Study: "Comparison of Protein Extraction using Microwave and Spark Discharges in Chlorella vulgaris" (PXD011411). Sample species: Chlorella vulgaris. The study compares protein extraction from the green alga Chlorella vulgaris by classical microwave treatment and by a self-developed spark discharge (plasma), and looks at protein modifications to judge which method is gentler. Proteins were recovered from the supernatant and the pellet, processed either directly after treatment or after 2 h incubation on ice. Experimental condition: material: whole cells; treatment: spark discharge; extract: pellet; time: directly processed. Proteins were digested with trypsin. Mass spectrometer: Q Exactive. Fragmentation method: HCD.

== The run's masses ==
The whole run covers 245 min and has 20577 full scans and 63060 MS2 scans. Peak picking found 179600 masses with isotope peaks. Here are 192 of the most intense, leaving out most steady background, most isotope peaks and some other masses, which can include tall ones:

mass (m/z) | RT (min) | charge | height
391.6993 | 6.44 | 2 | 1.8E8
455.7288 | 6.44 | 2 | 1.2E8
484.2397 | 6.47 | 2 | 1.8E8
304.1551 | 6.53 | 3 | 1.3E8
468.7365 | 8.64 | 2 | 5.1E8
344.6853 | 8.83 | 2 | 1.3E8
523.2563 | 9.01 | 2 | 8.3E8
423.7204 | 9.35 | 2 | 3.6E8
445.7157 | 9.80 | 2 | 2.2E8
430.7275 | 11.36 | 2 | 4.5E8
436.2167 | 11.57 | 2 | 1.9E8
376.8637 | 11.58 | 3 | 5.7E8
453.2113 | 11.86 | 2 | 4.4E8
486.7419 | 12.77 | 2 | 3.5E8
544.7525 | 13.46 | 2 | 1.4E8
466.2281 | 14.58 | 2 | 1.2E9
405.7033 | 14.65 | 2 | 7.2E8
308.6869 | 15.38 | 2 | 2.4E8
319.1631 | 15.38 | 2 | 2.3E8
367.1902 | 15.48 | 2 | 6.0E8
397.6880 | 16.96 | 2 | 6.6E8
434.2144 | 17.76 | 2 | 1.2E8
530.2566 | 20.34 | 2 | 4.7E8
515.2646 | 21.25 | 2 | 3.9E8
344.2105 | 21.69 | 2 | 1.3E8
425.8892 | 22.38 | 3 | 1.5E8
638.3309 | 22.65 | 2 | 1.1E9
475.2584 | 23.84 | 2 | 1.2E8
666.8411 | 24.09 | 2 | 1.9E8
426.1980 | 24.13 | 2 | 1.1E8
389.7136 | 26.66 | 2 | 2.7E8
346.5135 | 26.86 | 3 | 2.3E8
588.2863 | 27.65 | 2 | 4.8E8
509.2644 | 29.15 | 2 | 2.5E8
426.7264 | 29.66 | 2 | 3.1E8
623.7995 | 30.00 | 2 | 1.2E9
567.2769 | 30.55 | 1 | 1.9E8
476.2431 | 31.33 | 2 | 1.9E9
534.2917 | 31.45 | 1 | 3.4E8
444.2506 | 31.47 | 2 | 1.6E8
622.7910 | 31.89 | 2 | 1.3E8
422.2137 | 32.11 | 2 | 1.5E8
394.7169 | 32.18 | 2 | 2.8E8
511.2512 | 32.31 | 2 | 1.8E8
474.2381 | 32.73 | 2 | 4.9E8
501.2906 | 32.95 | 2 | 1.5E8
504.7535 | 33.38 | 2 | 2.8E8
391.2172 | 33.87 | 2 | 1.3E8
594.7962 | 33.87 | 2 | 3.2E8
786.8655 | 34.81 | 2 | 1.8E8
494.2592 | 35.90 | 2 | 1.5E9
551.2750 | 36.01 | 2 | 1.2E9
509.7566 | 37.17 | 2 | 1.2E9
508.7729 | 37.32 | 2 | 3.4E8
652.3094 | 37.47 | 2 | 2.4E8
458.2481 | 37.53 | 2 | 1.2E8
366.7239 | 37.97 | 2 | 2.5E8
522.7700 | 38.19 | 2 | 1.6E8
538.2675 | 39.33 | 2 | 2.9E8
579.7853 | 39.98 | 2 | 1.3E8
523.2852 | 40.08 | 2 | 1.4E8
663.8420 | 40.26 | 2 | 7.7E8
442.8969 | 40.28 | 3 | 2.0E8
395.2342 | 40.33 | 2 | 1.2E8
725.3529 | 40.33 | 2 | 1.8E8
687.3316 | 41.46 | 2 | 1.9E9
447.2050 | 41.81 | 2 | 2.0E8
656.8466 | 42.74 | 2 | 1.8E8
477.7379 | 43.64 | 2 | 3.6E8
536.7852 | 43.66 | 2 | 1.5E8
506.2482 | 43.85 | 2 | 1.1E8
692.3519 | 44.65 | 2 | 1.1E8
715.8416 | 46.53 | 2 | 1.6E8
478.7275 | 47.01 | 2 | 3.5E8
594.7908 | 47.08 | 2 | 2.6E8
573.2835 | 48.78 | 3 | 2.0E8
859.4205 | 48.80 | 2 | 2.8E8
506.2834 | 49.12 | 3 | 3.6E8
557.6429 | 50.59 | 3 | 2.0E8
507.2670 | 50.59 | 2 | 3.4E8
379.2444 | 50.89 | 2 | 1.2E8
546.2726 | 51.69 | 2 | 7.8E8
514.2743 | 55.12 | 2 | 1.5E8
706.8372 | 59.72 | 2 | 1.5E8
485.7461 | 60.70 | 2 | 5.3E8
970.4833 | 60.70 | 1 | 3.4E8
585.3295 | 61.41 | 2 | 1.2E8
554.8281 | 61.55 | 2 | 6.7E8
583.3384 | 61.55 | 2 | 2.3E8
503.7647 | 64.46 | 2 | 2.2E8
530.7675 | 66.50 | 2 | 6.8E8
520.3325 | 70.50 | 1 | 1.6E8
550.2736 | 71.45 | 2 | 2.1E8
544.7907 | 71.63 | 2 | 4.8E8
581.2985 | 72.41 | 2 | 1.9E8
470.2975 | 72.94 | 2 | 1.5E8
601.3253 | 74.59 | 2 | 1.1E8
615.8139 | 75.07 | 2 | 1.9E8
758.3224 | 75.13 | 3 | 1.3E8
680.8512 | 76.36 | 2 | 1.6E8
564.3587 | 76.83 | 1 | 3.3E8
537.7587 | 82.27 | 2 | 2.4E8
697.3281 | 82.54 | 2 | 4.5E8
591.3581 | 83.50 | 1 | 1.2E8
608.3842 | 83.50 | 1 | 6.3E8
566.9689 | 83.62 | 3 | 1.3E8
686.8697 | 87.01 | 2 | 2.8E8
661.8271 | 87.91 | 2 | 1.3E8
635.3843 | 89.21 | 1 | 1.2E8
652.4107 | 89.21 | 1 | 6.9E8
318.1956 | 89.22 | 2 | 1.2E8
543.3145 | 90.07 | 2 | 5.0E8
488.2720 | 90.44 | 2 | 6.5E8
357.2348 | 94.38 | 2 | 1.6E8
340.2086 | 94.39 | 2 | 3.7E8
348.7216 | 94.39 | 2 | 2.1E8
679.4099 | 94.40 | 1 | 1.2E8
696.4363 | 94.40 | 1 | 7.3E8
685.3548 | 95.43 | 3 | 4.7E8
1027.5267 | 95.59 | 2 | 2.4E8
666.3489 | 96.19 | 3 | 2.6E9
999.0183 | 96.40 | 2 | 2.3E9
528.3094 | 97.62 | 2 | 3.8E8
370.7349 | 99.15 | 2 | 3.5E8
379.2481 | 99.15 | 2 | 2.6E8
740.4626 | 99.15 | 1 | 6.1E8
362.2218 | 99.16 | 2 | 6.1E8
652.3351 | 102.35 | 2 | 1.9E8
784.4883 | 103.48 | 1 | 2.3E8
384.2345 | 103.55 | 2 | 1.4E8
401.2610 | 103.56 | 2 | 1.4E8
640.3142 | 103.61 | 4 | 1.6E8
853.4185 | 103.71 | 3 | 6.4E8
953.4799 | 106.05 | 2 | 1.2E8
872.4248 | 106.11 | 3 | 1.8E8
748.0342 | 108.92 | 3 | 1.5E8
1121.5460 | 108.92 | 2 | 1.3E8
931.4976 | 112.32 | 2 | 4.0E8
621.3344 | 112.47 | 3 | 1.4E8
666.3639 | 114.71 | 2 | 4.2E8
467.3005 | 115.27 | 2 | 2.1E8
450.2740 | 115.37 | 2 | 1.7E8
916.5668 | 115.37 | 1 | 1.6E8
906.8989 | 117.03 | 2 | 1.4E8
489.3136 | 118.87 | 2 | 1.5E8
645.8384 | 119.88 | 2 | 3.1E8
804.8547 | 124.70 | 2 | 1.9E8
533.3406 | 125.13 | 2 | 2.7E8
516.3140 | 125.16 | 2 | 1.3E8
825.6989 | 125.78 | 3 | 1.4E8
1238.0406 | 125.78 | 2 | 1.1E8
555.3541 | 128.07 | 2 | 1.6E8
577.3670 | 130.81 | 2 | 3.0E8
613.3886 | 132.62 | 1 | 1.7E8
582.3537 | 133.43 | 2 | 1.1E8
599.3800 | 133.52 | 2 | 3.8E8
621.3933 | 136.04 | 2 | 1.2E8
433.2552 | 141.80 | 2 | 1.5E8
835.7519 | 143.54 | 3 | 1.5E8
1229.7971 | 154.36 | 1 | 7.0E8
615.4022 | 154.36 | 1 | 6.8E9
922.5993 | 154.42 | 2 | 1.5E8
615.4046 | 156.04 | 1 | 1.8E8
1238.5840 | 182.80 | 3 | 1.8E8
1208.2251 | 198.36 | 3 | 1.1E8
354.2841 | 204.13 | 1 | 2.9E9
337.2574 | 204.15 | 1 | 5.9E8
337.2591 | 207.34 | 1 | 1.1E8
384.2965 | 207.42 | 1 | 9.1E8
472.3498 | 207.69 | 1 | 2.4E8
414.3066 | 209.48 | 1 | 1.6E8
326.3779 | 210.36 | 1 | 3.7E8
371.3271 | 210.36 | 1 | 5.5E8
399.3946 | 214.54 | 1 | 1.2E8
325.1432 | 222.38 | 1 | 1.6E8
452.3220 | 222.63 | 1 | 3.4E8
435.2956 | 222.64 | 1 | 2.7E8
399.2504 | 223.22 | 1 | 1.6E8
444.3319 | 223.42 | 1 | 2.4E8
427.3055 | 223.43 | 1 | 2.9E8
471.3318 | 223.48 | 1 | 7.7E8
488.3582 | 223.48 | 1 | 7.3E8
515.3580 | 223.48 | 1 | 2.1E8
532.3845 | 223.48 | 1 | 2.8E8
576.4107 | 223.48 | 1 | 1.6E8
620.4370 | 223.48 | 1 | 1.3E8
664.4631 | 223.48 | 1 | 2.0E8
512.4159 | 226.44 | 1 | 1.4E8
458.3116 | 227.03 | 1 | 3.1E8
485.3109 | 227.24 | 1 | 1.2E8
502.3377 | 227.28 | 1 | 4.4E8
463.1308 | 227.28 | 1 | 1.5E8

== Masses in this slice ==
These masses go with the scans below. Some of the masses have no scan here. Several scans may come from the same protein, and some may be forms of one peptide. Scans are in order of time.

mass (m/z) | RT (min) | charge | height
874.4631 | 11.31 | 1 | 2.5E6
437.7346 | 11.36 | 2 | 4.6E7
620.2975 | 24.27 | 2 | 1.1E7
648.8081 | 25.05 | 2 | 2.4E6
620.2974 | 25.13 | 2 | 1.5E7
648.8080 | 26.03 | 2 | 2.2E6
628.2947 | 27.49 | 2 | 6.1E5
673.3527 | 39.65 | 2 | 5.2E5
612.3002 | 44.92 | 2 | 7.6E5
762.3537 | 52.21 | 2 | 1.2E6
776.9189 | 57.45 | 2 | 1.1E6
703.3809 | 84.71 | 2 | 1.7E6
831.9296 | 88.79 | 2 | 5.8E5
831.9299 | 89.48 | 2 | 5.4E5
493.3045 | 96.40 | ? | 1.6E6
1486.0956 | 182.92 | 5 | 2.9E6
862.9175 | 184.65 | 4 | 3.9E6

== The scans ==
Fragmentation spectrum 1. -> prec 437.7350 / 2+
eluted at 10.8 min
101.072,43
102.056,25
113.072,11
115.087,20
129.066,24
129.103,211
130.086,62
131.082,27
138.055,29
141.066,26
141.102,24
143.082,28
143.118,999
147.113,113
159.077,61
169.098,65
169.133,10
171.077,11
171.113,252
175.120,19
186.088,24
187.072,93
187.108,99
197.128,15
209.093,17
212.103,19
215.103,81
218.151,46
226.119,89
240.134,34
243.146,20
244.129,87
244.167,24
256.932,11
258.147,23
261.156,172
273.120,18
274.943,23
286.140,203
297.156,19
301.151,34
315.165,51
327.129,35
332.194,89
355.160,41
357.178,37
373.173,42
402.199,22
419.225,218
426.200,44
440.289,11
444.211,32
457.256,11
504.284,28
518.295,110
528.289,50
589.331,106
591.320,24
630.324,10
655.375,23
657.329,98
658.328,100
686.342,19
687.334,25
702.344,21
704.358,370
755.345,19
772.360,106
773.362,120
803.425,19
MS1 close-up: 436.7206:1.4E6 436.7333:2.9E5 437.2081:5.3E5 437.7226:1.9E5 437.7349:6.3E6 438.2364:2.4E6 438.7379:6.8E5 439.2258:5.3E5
Peak annotations: 147.113 -> y1 +K; 261.156 -> y2 +N; 332.194 -> y3 +A; 419.225 -> y4 +S; 518.295 -> y5 +V; 589.331 -> y6 +A; 704.358 -> y7 +D; 803.425 -> y8 +V; 171.113 -> b2 +AV; 286.140 -> b3 +D; 357.178 -> b4 +A; 129.103 -> y1-H2O; 130.086 -> y1-NH3; 243.146 -> y2-H2O; 244.129 -> y2-NH3; 315.165 -> y3-NH3; 402.199 -> y4-NH3; 686.342 -> y7-H2O; 687.334 -> y7-NH3; 143.118 -> a2; 258.147 -> a3; 131.082 -> internal SA-CO; 141.066 -> internal SA-H2O; 159.077 -> internal SA; 169.098 -> internal VS-H2O; 186.088 -> internal AN; 187.072 -> internal DA; 187.108 -> internal VS; 215.103 -> internal VD; 273.120 -> internal SAN; 373.173 -> internal DAVS
Assignment: AVDAVSANK
Reliability: high, 99%

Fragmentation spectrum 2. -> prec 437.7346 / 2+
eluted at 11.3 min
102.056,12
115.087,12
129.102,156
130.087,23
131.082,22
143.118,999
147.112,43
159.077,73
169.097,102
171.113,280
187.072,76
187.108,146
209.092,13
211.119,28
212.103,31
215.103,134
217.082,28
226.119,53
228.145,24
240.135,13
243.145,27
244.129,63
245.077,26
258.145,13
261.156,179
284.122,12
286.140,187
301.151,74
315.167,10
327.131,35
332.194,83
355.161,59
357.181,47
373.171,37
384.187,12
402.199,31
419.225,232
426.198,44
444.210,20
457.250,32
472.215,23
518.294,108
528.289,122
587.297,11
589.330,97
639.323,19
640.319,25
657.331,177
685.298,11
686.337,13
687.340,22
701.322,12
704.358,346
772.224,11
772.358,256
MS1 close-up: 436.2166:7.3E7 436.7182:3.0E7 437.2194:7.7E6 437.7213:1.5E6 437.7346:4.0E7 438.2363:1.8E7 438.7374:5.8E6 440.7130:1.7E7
The same precursor as scan 1. The peaks in common include that scan's b4, y1, y2, y3, y4, y5, y6 and y7.
Peak annotations: 147.112 -> y1 +K; 261.156 -> y2 +N; 332.194 -> y3 +A; 419.225 -> y4 +S; 518.294 -> y5 +V; 589.330 -> y6 +A; 704.358 -> y7 +D; 171.113 -> b2 +AV; 286.140 -> b3 +D; 357.181 -> b4 +A; 129.102 -> y1-H2O; 130.087 -> y1-NH3; 243.145 -> y2-H2O; 244.129 -> y2-NH3; 315.167 -> y3-NH3; 402.199 -> y4-NH3; 143.118 -> a2; 258.145 -> a3; 131.082 -> internal SA-CO; 159.077 -> internal SA; 169.097 -> internal VS-H2O; 187.072 -> internal DA; 187.108 -> internal VS; 215.103 -> internal VD; 373.171 -> internal DAVS
Assignment: AVDAVSANK
Reliability: high, 99%

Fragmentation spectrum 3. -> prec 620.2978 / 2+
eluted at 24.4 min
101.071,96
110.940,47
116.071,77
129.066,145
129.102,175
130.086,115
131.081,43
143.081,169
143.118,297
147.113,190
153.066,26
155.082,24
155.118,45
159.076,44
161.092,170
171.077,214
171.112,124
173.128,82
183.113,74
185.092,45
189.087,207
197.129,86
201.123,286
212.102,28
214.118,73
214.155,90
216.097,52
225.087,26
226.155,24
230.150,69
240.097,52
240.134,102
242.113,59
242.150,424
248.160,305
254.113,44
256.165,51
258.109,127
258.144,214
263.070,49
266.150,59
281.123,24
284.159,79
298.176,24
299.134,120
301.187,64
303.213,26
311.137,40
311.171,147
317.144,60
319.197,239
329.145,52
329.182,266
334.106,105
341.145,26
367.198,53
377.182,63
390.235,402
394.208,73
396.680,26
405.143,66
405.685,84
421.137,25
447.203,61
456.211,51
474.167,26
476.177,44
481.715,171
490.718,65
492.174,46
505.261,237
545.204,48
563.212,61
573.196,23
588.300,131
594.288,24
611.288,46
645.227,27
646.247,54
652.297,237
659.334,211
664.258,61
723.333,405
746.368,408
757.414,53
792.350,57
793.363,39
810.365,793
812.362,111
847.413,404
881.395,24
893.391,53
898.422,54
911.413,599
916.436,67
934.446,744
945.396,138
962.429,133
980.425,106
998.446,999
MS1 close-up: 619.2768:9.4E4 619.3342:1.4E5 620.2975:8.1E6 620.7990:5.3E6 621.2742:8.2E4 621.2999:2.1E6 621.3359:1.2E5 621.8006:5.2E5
Peak annotations: 147.113 -> y1 +K; 248.160 -> y2 +T; 319.197 -> y3 +A; 390.235 -> y4 +A; 505.261 -> y5 +D; 652.297 -> y6 +M[+15.9949]; 723.333 -> y7 +A; 810.365 -> y8 +S; 405.685 -> y8 2+; 911.413 -> y9 +T; 456.211 -> y9 2+; 998.446 -> y10 +S; 129.066 -> b2 +AG; 242.150 -> b3 +I; 329.182 -> b4 +S; 588.300 -> b7 +TSA; 129.102 -> y1-H2O; 130.086 -> y1-NH3; 230.150 -> y2-H2O; 301.187 -> y3-H2O; 659.334 -> y7-CH4SO; 746.368 -> y8-CH4SO; 792.350 -> y8-H2O; 396.680 -> y8-H2O 2+; 847.413 -> y9-CH4SO; 447.203 -> y9-H2O 2+; 934.446 -> y10-CH4SO; 490.718 -> y10-H2O 2+; 311.171 -> b4-H2O; 101.071 -> a2; 214.155 -> a3; 611.288 -> parent-H2O 2+; 131.081 -> internal SA-CO; 143.081 -> internal AA; 143.118 -> internal GI-CO; 159.076 -> internal SA; 161.092 -> internal ST-CO; 171.077 -> internal ST-H2O; 171.112 -> internal GI; 173.128 -> internal IS-CO; 183.113 -> internal IS-H2O; 189.087 -> internal ST; 201.123 -> internal IS; 240.134 -> internal GIS-H2O; 258.109 -> internal DAA; 258.144 -> internal GIS; 263.070 -> internal M[+15.9949]D; 334.106 -> internal AM[+15.9949]D; 405.143 -> internal AM[+15.9949]DA; 421.137 -> internal SAM[+15.9949]D
Assignment: AGISTSAM[+15.9949]DAATK
Reliability: high, 99%

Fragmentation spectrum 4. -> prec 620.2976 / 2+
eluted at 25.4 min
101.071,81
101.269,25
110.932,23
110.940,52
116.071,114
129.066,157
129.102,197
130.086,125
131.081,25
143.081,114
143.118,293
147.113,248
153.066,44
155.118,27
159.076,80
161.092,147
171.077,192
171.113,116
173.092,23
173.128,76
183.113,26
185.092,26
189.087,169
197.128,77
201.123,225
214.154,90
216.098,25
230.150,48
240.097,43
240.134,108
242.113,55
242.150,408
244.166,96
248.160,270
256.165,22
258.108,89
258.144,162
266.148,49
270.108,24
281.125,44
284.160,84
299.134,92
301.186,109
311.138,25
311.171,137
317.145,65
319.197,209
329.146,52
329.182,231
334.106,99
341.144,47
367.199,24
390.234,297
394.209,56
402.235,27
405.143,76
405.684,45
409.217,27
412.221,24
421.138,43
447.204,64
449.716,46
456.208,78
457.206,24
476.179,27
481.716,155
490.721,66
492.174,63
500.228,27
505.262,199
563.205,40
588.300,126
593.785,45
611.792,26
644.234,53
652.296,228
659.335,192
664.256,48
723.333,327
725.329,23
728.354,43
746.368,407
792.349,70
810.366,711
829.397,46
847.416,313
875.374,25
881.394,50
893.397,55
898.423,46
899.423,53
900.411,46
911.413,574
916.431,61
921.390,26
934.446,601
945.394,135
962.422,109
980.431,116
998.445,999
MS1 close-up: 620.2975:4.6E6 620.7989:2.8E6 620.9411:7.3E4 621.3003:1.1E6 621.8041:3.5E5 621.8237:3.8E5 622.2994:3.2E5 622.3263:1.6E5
Same precursor as scan 3. Recurring here: scan 3's y5, y6, y7, y8, y8 2+, y9, y9 2+ and y10.
Peak annotations: 147.113 -> y1 +K; 248.160 -> y2 +T; 319.197 -> y3 +A; 390.234 -> y4 +A; 505.262 -> y5 +D; 652.296 -> y6 +M[+15.9949]; 723.333 -> y7 +A; 810.366 -> y8 +S; 405.684 -> y8 2+; 911.413 -> y9 +T; 456.208 -> y9 2+; 998.445 -> y10 +S; 129.066 -> b2 +AG; 242.150 -> b3 +I; 329.182 -> b4 +S; 588.300 -> b7 +TSA; 921.390 -> b10 +M[+15.9949]DA; 129.102 -> y1-H2O; 130.086 -> y1-NH3; 230.150 -> y2-H2O; 301.186 -> y3-H2O; 659.335 -> y7-CH4SO; 746.368 -> y8-CH4SO; 792.349 -> y8-H2O; 847.416 -> y9-CH4SO; 893.397 -> y9-H2O; 447.204 -> y9-H2O 2+; 934.446 -> y10-CH4SO; 980.431 -> y10-H2O; 490.721 -> y10-H2O 2+; 311.171 -> b4-H2O; 412.221 -> b5-H2O; 101.071 -> a2; 214.154 -> a3; 131.081 -> internal SA-CO; 143.081 -> internal AA; 143.118 -> internal GI-CO; 159.076 -> internal SA; 161.092 -> internal ST-CO; 171.077 -> internal ST-H2O; 171.113 -> internal GI; 173.092 -> internal AT; 173.128 -> internal IS-CO; 183.113 -> internal IS-H2O; 189.087 -> internal ST; 201.123 -> internal IS; 240.134 -> internal GIS-H2O; 258.108 -> internal DAA; 258.144 -> internal GIS; 334.106 -> internal AM[+15.9949]D; 405.143 -> internal AM[+15.9949]DA; 421.138 -> internal SAM[+15.9949]D
Assignment: AGISTSAM[+15.9949]DAATK
Reliability: high, 99%

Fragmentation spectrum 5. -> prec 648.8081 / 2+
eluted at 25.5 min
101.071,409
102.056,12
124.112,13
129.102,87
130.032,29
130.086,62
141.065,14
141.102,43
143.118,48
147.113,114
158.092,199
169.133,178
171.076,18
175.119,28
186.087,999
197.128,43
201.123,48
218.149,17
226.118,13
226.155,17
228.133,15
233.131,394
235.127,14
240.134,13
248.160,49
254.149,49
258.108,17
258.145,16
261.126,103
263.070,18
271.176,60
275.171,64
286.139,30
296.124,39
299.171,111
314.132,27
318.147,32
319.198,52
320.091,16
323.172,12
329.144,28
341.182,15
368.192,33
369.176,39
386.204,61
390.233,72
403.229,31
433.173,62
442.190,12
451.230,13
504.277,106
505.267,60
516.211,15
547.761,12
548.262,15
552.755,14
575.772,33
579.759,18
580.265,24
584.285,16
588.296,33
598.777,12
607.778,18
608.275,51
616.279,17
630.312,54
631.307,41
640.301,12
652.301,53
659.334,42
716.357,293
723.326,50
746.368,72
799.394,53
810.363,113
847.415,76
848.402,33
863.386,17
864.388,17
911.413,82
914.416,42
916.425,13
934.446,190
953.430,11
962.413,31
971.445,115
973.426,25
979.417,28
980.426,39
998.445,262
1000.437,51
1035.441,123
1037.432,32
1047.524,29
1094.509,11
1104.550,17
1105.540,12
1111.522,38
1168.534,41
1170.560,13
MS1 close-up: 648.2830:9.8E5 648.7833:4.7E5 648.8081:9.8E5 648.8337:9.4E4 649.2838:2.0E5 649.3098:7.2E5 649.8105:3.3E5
Against scan 3, the neutral mass is about 57.02 Da heavier. Recurring here: scan 3's y3, y4, y5, y6, y7, y8, y9 and y10. Moved by the same mass: scan 3's b2 to 186.087, b3 to 299.171, b4 to 386.204.
Peak annotations: 147.113 -> y1 +K; 248.160 -> y2 +T; 319.198 -> y3 +A; 390.233 -> y4 +A; 505.267 -> y5 +D; 652.301 -> y6 +M[+15.9949]; 723.326 -> y7 +A; 810.363 -> y8 +S; 911.413 -> y9 +T; 998.445 -> y10 +S; 1111.522 -> y11 +I; 1168.534 -> y12 +G; 186.087 -> b2 +[+57.0215]-AG; 299.171 -> b3 +I; 386.204 -> b4 +S; 129.102 -> y1-H2O; 130.086 -> y1-NH3; 588.296 -> y6-CH4SO; 659.334 -> y7-CH4SO; 746.368 -> y8-CH4SO; 847.415 -> y9-CH4SO; 934.446 -> y10-CH4SO; 980.426 -> y10-H2O; 1047.524 -> y11-CH4SO; 1094.509 -> y11-NH3; 547.761 -> y11-NH3 2+; 1104.550 -> y12-CH4SO; 575.772 -> y12-H2O 2+; 368.192 -> b4-H2O; 914.416 -> b10-CH4SO; 101.071 -> a1; 158.092 -> a2; 271.176 -> a3; 640.301 -> parent-NH3 2+; 201.123 -> internal IS; 240.134 -> internal GIS-H2O; 258.108 -> internal DAA; 258.145 -> internal GIS; 263.070 -> internal M[+15.9949]D; 548.262 -> y11-NH3 2+ M+1
Assignment: [+57.0215]-AGISTSAM[+15.9949]DAATK
Reliability: fairly high, 85%

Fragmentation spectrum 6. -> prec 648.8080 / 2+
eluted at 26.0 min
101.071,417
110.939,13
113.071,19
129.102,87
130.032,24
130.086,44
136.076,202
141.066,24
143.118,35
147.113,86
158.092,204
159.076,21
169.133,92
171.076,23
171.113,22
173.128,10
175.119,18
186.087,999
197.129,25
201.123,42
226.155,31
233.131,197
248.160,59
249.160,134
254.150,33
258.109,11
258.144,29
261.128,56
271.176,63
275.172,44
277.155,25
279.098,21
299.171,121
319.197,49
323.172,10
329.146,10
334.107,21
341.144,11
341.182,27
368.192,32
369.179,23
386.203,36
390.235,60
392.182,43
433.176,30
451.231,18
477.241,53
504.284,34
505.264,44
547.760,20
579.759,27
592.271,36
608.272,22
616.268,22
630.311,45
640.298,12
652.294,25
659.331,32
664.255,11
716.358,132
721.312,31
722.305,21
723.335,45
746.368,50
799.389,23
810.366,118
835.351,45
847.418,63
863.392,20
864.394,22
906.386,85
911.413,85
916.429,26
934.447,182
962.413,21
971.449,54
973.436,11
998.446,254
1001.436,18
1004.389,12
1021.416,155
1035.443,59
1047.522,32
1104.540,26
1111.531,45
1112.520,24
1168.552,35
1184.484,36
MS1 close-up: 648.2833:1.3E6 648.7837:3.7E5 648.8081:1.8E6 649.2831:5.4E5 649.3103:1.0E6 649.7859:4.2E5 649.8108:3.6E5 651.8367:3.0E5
Same precursor as scan 5. Shared peaks include scan 5's y5, y6, y7, y8, y9, y10, y11 and y12.
Peak annotations: 147.113 -> y1 +K; 248.160 -> y2 +T; 319.197 -> y3 +A; 390.235 -> y4 +A; 505.264 -> y5 +D; 652.294 -> y6 +M[+15.9949]; 723.335 -> y7 +A; 810.366 -> y8 +S; 911.413 -> y9 +T; 998.446 -> y10 +S; 1111.531 -> y11 +I; 1168.552 -> y12 +G; 186.087 -> b2 +[+57.0215]-AG; 299.171 -> b3 +I; 386.203 -> b4 +S; 129.102 -> y1-H2O; 130.086 -> y1-NH3; 659.331 -> y7-CH4SO; 746.368 -> y8-CH4SO; 847.418 -> y9-CH4SO; 934.447 -> y10-CH4SO; 547.760 -> y11-NH3 2+; 368.192 -> b4-H2O; 101.071 -> a1; 158.092 -> a2; 271.176 -> a3; 640.298 -> parent-NH3 2+; 141.066 -> internal SA-H2O; 143.118 -> internal GI-CO; 159.076 -> internal SA; 171.113 -> internal GI; 173.128 -> internal IS-CO; 201.123 -> internal IS; 258.109 -> internal DAA; 258.144 -> internal GIS; 334.107 -> internal AM[+15.9949]D
Assignment: [+57.0215]-AGISTSAM[+15.9949]DAATK
Reliability: fairly high, 85%

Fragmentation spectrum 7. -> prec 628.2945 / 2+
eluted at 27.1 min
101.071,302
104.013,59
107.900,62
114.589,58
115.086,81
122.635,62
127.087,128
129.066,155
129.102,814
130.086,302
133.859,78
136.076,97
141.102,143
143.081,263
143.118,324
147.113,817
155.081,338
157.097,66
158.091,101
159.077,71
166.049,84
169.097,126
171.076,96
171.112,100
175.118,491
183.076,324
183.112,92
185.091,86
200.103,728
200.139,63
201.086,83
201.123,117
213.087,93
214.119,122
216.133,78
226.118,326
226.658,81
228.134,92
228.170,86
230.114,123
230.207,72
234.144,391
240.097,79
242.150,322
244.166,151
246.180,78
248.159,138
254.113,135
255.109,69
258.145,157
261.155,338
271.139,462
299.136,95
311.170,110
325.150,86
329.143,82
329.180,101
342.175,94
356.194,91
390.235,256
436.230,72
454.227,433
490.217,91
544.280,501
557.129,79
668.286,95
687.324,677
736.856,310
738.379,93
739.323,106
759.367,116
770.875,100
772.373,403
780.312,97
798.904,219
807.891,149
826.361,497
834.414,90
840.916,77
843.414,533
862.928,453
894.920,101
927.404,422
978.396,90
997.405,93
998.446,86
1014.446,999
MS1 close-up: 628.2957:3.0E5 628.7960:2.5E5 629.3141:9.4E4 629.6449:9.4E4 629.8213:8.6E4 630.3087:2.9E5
Relative to scan 3, this peptide measures about 15.99 Da heavier. The peaks in common include scan 3's b2, b3, b4, y1, y2 and y4. Shifted by that mass: scan 3's y6 to 668.286, y7 to 739.323, y8 to 826.361, y9 to 927.404, y10 to 1014.446.
Peak annotations: 147.113 -> y1 +K; 248.159 -> y2 +T; 390.235 -> y4 +AA; 668.286 -> y6 +M[+31.9898]D; 739.323 -> y7 +A; 826.361 -> y8 +S; 927.404 -> y9 +T; 1014.446 -> y10 +S; 129.066 -> b2 +AG; 242.150 -> b3 +I; 329.180 -> b4 +S; 129.102 -> y1-H2O; 130.086 -> y1-NH3; 997.405 -> y10-NH3; 311.170 -> b4-H2O; 101.071 -> a2; 258.145 -> internal GIS
Assignment: AGISTSAM[+31.9898]DAATK
Reliability: fairly high, 90%

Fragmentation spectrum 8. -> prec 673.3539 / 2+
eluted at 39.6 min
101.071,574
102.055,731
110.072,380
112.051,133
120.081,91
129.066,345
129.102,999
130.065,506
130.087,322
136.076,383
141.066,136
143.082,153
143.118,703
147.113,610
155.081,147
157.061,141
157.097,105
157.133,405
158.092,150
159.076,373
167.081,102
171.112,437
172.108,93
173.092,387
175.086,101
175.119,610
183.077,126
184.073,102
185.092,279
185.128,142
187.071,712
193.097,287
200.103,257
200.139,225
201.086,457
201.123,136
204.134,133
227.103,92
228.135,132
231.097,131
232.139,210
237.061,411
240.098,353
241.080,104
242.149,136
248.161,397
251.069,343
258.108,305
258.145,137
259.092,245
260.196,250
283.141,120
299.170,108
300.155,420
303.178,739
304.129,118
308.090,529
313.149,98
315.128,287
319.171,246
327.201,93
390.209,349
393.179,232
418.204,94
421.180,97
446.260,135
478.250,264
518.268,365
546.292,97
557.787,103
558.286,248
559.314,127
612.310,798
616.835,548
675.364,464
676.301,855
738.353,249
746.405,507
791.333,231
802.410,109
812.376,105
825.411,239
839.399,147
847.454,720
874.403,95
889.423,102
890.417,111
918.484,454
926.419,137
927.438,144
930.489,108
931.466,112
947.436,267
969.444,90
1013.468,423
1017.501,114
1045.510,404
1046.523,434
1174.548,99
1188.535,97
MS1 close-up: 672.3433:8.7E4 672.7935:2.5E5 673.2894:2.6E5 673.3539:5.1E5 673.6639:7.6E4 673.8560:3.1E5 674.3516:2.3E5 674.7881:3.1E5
Peak annotations: 147.113 -> y1 +K; 260.196 -> y2 +L; 446.260 -> y4 +GE; 675.364 -> y6 +TQ; 746.405 -> y7 +A; 847.454 -> y8 +T; 918.484 -> y9 +A; 171.112 -> b2 +LG; 300.155 -> b3 +E; 129.102 -> y1-H2O; 130.087 -> y1-NH3; 143.118 -> a2; 101.071 -> immonium Q; 102.055 -> immonium E
Assignment: LGEQATATQGELK
Reliability: high, 98%

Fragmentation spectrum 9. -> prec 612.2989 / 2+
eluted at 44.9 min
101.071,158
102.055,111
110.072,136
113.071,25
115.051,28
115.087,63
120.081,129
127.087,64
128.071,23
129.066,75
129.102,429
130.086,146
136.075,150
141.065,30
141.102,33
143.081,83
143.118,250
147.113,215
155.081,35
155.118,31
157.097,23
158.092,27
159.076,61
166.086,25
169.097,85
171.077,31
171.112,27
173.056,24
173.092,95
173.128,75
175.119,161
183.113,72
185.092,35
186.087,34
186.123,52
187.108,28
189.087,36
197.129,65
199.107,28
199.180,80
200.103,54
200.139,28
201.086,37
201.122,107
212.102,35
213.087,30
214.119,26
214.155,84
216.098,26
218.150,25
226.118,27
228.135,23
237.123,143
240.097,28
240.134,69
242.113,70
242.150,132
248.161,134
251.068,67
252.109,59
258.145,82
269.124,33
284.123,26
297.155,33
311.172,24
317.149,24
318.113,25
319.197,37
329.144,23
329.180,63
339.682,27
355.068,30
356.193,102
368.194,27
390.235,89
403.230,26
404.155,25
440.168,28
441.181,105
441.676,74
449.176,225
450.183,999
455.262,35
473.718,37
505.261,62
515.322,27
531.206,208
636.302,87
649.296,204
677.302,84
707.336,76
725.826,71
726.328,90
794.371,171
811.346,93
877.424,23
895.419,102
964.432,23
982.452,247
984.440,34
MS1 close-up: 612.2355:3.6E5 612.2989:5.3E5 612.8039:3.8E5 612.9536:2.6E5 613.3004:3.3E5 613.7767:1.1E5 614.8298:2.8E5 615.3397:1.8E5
Compared with scan 4, the neutral mass is about 16.00 Da lighter. Recurring here: scan 4's b2, b3, b4, y1, y2, y3, y4 and y5. Moved by the same mass: that scan's y6 to 636.302, y7 to 707.336, y8 to 794.371, y9 to 895.419, y10 to 982.452.
Peak annotations: 147.113 -> y1 +K; 248.161 -> y2 +T; 319.197 -> y3 +A; 390.235 -> y4 +A; 505.261 -> y5 +D; 636.302 -> y6 +M; 707.336 -> y7 +A; 794.371 -> y8 +S; 895.419 -> y9 +T; 982.452 -> y10 +S; 129.066 -> b2 +AG; 242.150 -> b3 +I; 329.180 -> b4 +S; 129.102 -> y1-H2O; 130.086 -> y1-NH3; 964.432 -> y10-H2O; 311.172 -> b4-H2O; 101.071 -> a2; 214.155 -> a3; 240.134 -> internal GIS-H2O; 258.145 -> internal GIS; 318.113 -> internal AMD
Assignment: AGISTSAMDAATK
Reliability: high, 99%

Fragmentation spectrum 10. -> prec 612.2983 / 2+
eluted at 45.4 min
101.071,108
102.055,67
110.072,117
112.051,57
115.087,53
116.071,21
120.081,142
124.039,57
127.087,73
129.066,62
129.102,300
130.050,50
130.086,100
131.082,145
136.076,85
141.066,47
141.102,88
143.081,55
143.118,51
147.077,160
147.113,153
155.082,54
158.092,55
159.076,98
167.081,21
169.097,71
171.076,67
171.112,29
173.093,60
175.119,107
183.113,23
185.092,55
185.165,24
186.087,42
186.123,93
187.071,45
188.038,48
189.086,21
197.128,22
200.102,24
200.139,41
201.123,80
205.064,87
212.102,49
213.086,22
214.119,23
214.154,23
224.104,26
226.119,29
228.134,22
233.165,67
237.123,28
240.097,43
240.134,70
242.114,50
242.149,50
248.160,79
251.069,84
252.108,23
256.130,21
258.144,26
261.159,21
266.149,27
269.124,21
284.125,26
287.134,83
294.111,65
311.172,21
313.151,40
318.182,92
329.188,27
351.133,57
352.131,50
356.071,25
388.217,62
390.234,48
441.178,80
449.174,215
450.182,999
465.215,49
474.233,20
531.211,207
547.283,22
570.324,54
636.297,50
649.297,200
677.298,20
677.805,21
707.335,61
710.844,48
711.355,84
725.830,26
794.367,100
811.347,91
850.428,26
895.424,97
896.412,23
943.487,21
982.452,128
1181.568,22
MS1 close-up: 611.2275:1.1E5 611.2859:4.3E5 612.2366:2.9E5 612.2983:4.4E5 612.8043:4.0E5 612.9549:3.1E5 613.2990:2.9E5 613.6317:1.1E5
Same precursor as scan 9. Recurring here: that scan's y1, y2, y4, y6, y7, y8, y9 and y10.
Peak annotations: 147.113 -> y1 +K; 248.160 -> y2 +T; 390.234 -> y4 +AA; 636.297 -> y6 +MD; 707.335 -> y7 +A; 794.367 -> y8 +S; 895.424 -> y9 +T; 982.452 -> y10 +S; 129.066 -> b2 +AG; 242.149 -> b3 +I; 129.102 -> y1-H2O; 130.086 -> y1-NH3; 311.172 -> b4-H2O; 101.071 -> a2; 214.154 -> a3
Assignment: AGISTSAMDAATK
Reliability: high, 99%

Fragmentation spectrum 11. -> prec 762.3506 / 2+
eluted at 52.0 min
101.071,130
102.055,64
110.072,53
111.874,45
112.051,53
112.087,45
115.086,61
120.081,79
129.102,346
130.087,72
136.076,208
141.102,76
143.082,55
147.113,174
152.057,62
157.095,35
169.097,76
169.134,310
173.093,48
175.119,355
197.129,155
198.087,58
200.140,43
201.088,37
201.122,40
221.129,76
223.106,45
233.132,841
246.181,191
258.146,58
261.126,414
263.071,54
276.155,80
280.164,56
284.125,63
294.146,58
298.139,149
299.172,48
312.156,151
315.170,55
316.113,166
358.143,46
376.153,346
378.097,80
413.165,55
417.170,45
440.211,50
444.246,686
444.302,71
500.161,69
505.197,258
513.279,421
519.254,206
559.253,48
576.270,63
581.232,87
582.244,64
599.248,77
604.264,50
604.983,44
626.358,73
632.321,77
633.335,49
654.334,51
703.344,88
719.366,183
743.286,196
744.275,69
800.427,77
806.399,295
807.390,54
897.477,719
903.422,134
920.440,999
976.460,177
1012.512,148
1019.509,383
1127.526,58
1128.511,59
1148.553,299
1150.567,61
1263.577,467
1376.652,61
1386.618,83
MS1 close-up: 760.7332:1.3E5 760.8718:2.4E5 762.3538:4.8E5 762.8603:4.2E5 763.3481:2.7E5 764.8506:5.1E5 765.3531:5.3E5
Peak annotations: 175.119 -> y1 +R; 519.254 -> y4 +NTE; 719.366 -> y6 +SL; 806.399 -> y7 +S; 920.440 -> y8 +N; 1019.509 -> y9 +V; 1148.553 -> y10 +E; 1263.577 -> y11 +D; 1376.652 -> y12 +L; 261.126 -> b2 +M[+15.9949]L; 376.153 -> b3 +D; 505.197 -> b4 +E; 604.264 -> b5 +V; 903.422 -> y8-NH3; 197.129 -> b2-CH4SO; 312.156 -> b3-CH4SO; 358.143 -> b3-H2O; 233.132 -> a2; 576.270 -> a5; 201.122 -> internal SL; 102.055 -> immonium E; 112.087 -> immonium R-NH3
Assignment: M[+15.9949]LDEVNSSLNTER
Reliability: high, 99%

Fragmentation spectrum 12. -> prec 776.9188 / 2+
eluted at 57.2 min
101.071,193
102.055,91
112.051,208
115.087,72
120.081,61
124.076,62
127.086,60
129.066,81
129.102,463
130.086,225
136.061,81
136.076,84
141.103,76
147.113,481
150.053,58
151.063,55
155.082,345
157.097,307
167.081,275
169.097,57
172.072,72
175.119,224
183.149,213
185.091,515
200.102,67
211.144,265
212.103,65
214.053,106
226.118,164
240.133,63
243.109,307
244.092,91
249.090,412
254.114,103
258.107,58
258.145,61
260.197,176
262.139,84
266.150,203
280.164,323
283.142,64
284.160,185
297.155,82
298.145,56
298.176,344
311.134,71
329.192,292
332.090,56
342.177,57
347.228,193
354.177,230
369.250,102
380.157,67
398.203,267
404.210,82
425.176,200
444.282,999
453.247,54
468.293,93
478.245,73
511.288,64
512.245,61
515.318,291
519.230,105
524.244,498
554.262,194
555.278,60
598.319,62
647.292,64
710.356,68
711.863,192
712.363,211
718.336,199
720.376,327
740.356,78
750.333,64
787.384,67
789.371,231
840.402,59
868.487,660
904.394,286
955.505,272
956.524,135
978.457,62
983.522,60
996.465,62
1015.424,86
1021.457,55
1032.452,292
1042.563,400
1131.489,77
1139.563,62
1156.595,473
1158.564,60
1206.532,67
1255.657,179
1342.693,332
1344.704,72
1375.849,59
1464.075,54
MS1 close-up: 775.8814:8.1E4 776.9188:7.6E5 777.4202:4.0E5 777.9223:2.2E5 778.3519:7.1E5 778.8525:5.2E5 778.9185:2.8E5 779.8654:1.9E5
Peak annotations: 147.113 -> y1 +K; 260.197 -> y2 +L; 347.228 -> y3 +S; 444.282 -> y4 +P; 515.318 -> y5 +A; 868.487 -> y8 +PQQ; 1042.563 -> y10 +SS; 1156.595 -> y11 +N; 1255.657 -> y12 +V; 1342.693 -> y13 +S; 720.376 -> y14 2+ +P; 211.144 -> b2 +LP; 298.176 -> b3 +S; 511.288 -> b5 +VN; 598.319 -> b6 +S; 129.102 -> y1-H2O; 130.086 -> y1-NH3; 1139.563 -> y11-NH3; 711.863 -> y14-NH3 2+; 280.164 -> b3-H2O; 183.149 -> a2; 266.150 -> internal PSV-H2O; 284.160 -> internal PSV; 297.155 -> internal QAP; 354.177 -> internal PQQ; 398.203 -> internal PSVN; 101.071 -> immonium Q; 712.363 -> y14-NH3 2+ M+1
Assignment: LPSVNSSPQQAPSLK
Reliability: high, 99%

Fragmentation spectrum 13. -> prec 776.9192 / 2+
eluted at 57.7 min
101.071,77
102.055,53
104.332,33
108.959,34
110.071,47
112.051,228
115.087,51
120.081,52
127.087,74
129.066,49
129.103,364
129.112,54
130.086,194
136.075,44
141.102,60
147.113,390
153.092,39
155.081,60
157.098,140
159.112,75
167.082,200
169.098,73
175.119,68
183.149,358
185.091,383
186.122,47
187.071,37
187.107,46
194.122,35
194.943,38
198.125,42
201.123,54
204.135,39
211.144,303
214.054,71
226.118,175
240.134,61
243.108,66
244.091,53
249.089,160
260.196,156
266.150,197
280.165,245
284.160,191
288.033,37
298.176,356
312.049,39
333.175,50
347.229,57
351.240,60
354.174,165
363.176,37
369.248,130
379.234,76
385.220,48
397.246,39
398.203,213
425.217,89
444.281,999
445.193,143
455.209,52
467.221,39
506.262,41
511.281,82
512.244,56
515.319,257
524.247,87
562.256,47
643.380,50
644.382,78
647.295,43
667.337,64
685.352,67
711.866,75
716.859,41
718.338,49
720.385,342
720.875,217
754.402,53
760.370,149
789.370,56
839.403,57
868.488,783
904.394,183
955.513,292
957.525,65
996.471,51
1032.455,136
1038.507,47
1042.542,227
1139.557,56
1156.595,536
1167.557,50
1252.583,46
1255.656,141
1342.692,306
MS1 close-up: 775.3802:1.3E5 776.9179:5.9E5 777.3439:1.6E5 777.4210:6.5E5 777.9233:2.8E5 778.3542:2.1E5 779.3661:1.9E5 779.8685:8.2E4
Same precursor as scan 12. Recurring here: scan 12's y4, y5, y8, y10, y11, y12, y13 and y14 2+.
Peak annotations: 147.113 -> y1 +K; 260.196 -> y2 +L; 347.229 -> y3 +S; 444.281 -> y4 +P; 515.319 -> y5 +A; 643.380 -> y6 +Q; 868.488 -> y8 +PQ; 955.513 -> y9 +S; 1042.542 -> y10 +S; 1156.595 -> y11 +N; 1255.656 -> y12 +V; 1342.692 -> y13 +S; 720.385 -> y14 2+ +P; 211.144 -> b2 +LP; 298.176 -> b3 +S; 397.246 -> b4 +V; 511.281 -> b5 +N; 685.352 -> b7 +SS; 1038.507 -> b10 +PQQ; 129.103 -> y1-H2O; 130.086 -> y1-NH3; 754.402 -> y7-NH3; 1139.557 -> y11-NH3; 711.866 -> y14-NH3 2+; 280.165 -> b3-H2O; 379.234 -> b4-H2O; 667.337 -> b7-H2O; 183.149 -> a2; 369.248 -> a4; 141.102 -> internal AP-CO; 157.098 -> internal PS-CO; 159.112 -> internal SV-CO; 167.082 -> internal PS-H2O; 169.098 -> internal AP; 185.091 -> internal PS; 187.107 -> internal SV; 198.125 -> internal PQ-CO; 201.123 -> internal SL; 226.118 -> internal PQ; 266.150 -> internal PSV-H2O; 284.160 -> internal PSV; 354.174 -> internal PQQ; 398.203 -> internal PSVN; 425.217 -> internal PQQA; 101.071 -> immonium Q
Assignment: LPSVNSSPQQAPSLK
Reliability: high, 99%

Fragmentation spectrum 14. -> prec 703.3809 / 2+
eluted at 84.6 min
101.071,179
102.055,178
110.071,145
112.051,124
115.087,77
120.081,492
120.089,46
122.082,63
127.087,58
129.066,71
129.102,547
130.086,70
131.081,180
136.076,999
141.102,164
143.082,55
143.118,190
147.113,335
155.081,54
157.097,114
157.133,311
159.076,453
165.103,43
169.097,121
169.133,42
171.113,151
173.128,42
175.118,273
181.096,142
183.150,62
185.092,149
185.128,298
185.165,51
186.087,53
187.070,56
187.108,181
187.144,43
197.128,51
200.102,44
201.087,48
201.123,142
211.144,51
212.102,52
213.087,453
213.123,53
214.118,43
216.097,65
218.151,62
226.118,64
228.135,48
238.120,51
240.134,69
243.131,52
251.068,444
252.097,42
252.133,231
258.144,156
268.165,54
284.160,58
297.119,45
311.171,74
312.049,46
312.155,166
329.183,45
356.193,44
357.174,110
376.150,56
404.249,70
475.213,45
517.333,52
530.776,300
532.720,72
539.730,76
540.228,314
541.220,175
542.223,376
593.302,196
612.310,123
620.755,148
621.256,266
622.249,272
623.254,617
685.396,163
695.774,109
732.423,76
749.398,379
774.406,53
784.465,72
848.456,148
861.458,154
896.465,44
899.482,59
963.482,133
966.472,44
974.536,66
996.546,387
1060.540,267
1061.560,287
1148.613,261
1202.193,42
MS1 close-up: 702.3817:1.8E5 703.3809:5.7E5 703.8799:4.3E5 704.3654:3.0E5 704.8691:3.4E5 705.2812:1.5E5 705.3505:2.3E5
Peak annotations: 147.113 -> y1 +K; 404.249 -> y4 +GTV; 517.333 -> y5 +L; 732.423 -> y7 +SQ; 861.458 -> y8 +E; 1148.613 -> y11 +SSL; 159.076 -> b2 +SA; 258.144 -> b3 +V; 129.102 -> y1-H2O; 130.086 -> y1-NH3; 240.134 -> b3-H2O; 131.081 -> a2; 101.071 -> immonium Q; 102.055 -> immonium E
Assignment: SAVSSLESQLGTVK
Reliability: fairly high, 90%

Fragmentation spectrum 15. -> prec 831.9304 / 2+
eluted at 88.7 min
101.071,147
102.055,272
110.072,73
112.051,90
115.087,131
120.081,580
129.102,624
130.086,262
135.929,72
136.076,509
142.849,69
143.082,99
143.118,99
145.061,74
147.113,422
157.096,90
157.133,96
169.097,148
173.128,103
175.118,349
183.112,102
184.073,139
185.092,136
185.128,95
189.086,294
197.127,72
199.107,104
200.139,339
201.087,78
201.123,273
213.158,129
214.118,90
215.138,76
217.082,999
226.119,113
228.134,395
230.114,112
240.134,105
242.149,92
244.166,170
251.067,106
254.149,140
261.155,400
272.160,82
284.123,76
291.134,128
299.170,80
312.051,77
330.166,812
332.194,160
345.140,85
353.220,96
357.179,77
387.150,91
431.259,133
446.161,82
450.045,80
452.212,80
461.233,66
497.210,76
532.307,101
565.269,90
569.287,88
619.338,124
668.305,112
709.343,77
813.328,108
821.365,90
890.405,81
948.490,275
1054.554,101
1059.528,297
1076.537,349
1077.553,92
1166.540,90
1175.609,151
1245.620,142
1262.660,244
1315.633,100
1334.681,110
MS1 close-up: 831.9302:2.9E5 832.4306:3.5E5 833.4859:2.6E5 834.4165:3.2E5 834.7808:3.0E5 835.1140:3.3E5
Peak annotations: 147.113 -> y1 +K; 261.155 -> y2 +N; 332.194 -> y3 +A; 431.259 -> y4 +V; 532.307 -> y5 +T; 619.338 -> y6 +S; 948.490 -> y9 +SEL; 1076.537 -> y10 +Q; 1175.609 -> y11 +V; 1262.660 -> y12 +S; 217.082 -> b2 +SE; 330.166 -> b3 +L; 129.102 -> y1-H2O; 130.086 -> y1-NH3; 1059.528 -> y10-NH3; 1245.620 -> y12-NH3; 569.287 -> b6-H2O; 189.086 -> a2; 254.149 -> internal LAS-H2O; 272.160 -> internal LAS; 345.140 -> internal QSE; 101.071 -> immonium Q; 102.055 -> immonium E
Assignment: SELASVQSELSTVANK
Reliability: high, 99%

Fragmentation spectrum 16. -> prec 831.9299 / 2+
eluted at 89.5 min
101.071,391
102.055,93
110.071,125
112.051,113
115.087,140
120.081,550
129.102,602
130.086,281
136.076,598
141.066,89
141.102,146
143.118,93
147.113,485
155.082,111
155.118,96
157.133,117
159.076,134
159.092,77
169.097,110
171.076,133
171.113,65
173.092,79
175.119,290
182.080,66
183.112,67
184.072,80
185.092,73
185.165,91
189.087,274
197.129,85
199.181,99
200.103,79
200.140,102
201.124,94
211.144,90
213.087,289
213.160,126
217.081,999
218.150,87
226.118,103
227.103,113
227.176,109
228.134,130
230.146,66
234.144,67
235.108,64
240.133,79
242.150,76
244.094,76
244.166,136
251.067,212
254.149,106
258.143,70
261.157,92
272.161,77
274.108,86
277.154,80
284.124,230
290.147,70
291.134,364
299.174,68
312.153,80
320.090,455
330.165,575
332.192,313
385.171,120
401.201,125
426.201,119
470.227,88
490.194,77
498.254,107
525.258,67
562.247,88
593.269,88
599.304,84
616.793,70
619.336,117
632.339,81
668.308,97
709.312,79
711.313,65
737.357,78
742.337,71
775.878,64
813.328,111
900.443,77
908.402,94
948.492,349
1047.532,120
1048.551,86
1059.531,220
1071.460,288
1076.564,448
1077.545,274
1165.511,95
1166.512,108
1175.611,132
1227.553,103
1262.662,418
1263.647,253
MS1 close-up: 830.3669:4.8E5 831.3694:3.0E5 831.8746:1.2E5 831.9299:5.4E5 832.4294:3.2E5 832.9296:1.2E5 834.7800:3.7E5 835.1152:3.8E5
The same precursor as scan 15. The peaks in common include that scan's b3, y1, y2, y3, y6, y9, y11 and y12.
Peak annotations: 147.113 -> y1 +K; 261.157 -> y2 +N; 332.192 -> y3 +A; 619.336 -> y6 +STV; 948.492 -> y9 +SEL; 1076.564 -> y10 +Q; 1175.611 -> y11 +V; 1262.662 -> y12 +S; 217.081 -> b2 +SE; 330.165 -> b3 +L; 401.201 -> b4 +A; 129.102 -> y1-H2O; 130.086 -> y1-NH3; 1059.531 -> y10-NH3; 312.153 -> b3-H2O; 470.227 -> b5-H2O; 189.087 -> a2; 240.133 -> internal ASV-H2O; 254.149 -> internal LAS-H2O; 258.143 -> internal ASV; 272.161 -> internal LAS; 101.071 -> immonium Q; 102.055 -> immonium E
Assignment: SELASVQSELSTVANK
Reliability: high, 99%

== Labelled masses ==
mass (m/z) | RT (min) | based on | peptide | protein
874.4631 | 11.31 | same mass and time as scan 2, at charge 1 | AVDAVSANK | Uncharacterized protein (A0A9D4YSM2)
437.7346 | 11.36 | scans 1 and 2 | AVDAVSANK | Uncharacterized protein (A0A9D4YSM2)
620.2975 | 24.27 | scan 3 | AGISTSAM[+15.9949]DAATK | Uncharacterized protein (A0A9D4YSM2)
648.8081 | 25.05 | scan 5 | [+57.0215]-AGISTSAM[+15.9949]DAATK | Uncharacterized protein (A0A9D4YSM2)
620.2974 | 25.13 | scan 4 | AGISTSAM[+15.9949]DAATK | Uncharacterized protein (A0A9D4YSM2)
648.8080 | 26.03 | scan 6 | [+57.0215]-AGISTSAM[+15.9949]DAATK | Uncharacterized protein (A0A9D4YSM2)
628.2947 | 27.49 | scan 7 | AGISTSAM[+31.9898]DAATK | Uncharacterized protein (A0A9D4YSM2)
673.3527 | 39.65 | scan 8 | LGEQATATQGELK | Uncharacterized protein (A0A9D4TKZ3)
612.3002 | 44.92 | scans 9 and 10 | AGISTSAMDAATK | Uncharacterized protein (A0A9D4YSM2)
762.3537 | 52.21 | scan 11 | M[+15.9949]LDEVNSSLNTER | Uncharacterized protein (A0A9D4TKZ3)
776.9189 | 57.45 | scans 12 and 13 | LPSVNSSPQQAPSLK | Uncharacterized protein (A0A9D4TKZ3)
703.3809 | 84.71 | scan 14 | SAVSSLESQLGTVK | Uncharacterized protein (A0A9D4TKZ3)
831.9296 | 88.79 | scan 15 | SELASVQSELSTVANK | Uncharacterized protein (A0A9D4TKZ3)
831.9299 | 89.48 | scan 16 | SELASVQSELSTVANK | Uncharacterized protein (A0A9D4TKZ3)
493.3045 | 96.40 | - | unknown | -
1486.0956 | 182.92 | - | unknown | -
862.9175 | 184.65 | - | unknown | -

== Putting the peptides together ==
- Scans 1, 2, 3, 4, 5, 6, 7, 9 and 10: 2 peptides of Uncharacterized protein (D9Q98_009537, A0A9D4YSM2). These scans cover residues 16-24 and 38-50 of its 127 residues.
- Scans 8, 11, 12, 13, 14, 15 and 16: 5 peptides of Uncharacterized protein (D9Q98_007306, A0A9D4TKZ3). These scans cover residues 50-64, 217-230, 320-332, 338-350 and 540-555 of its 856 residues.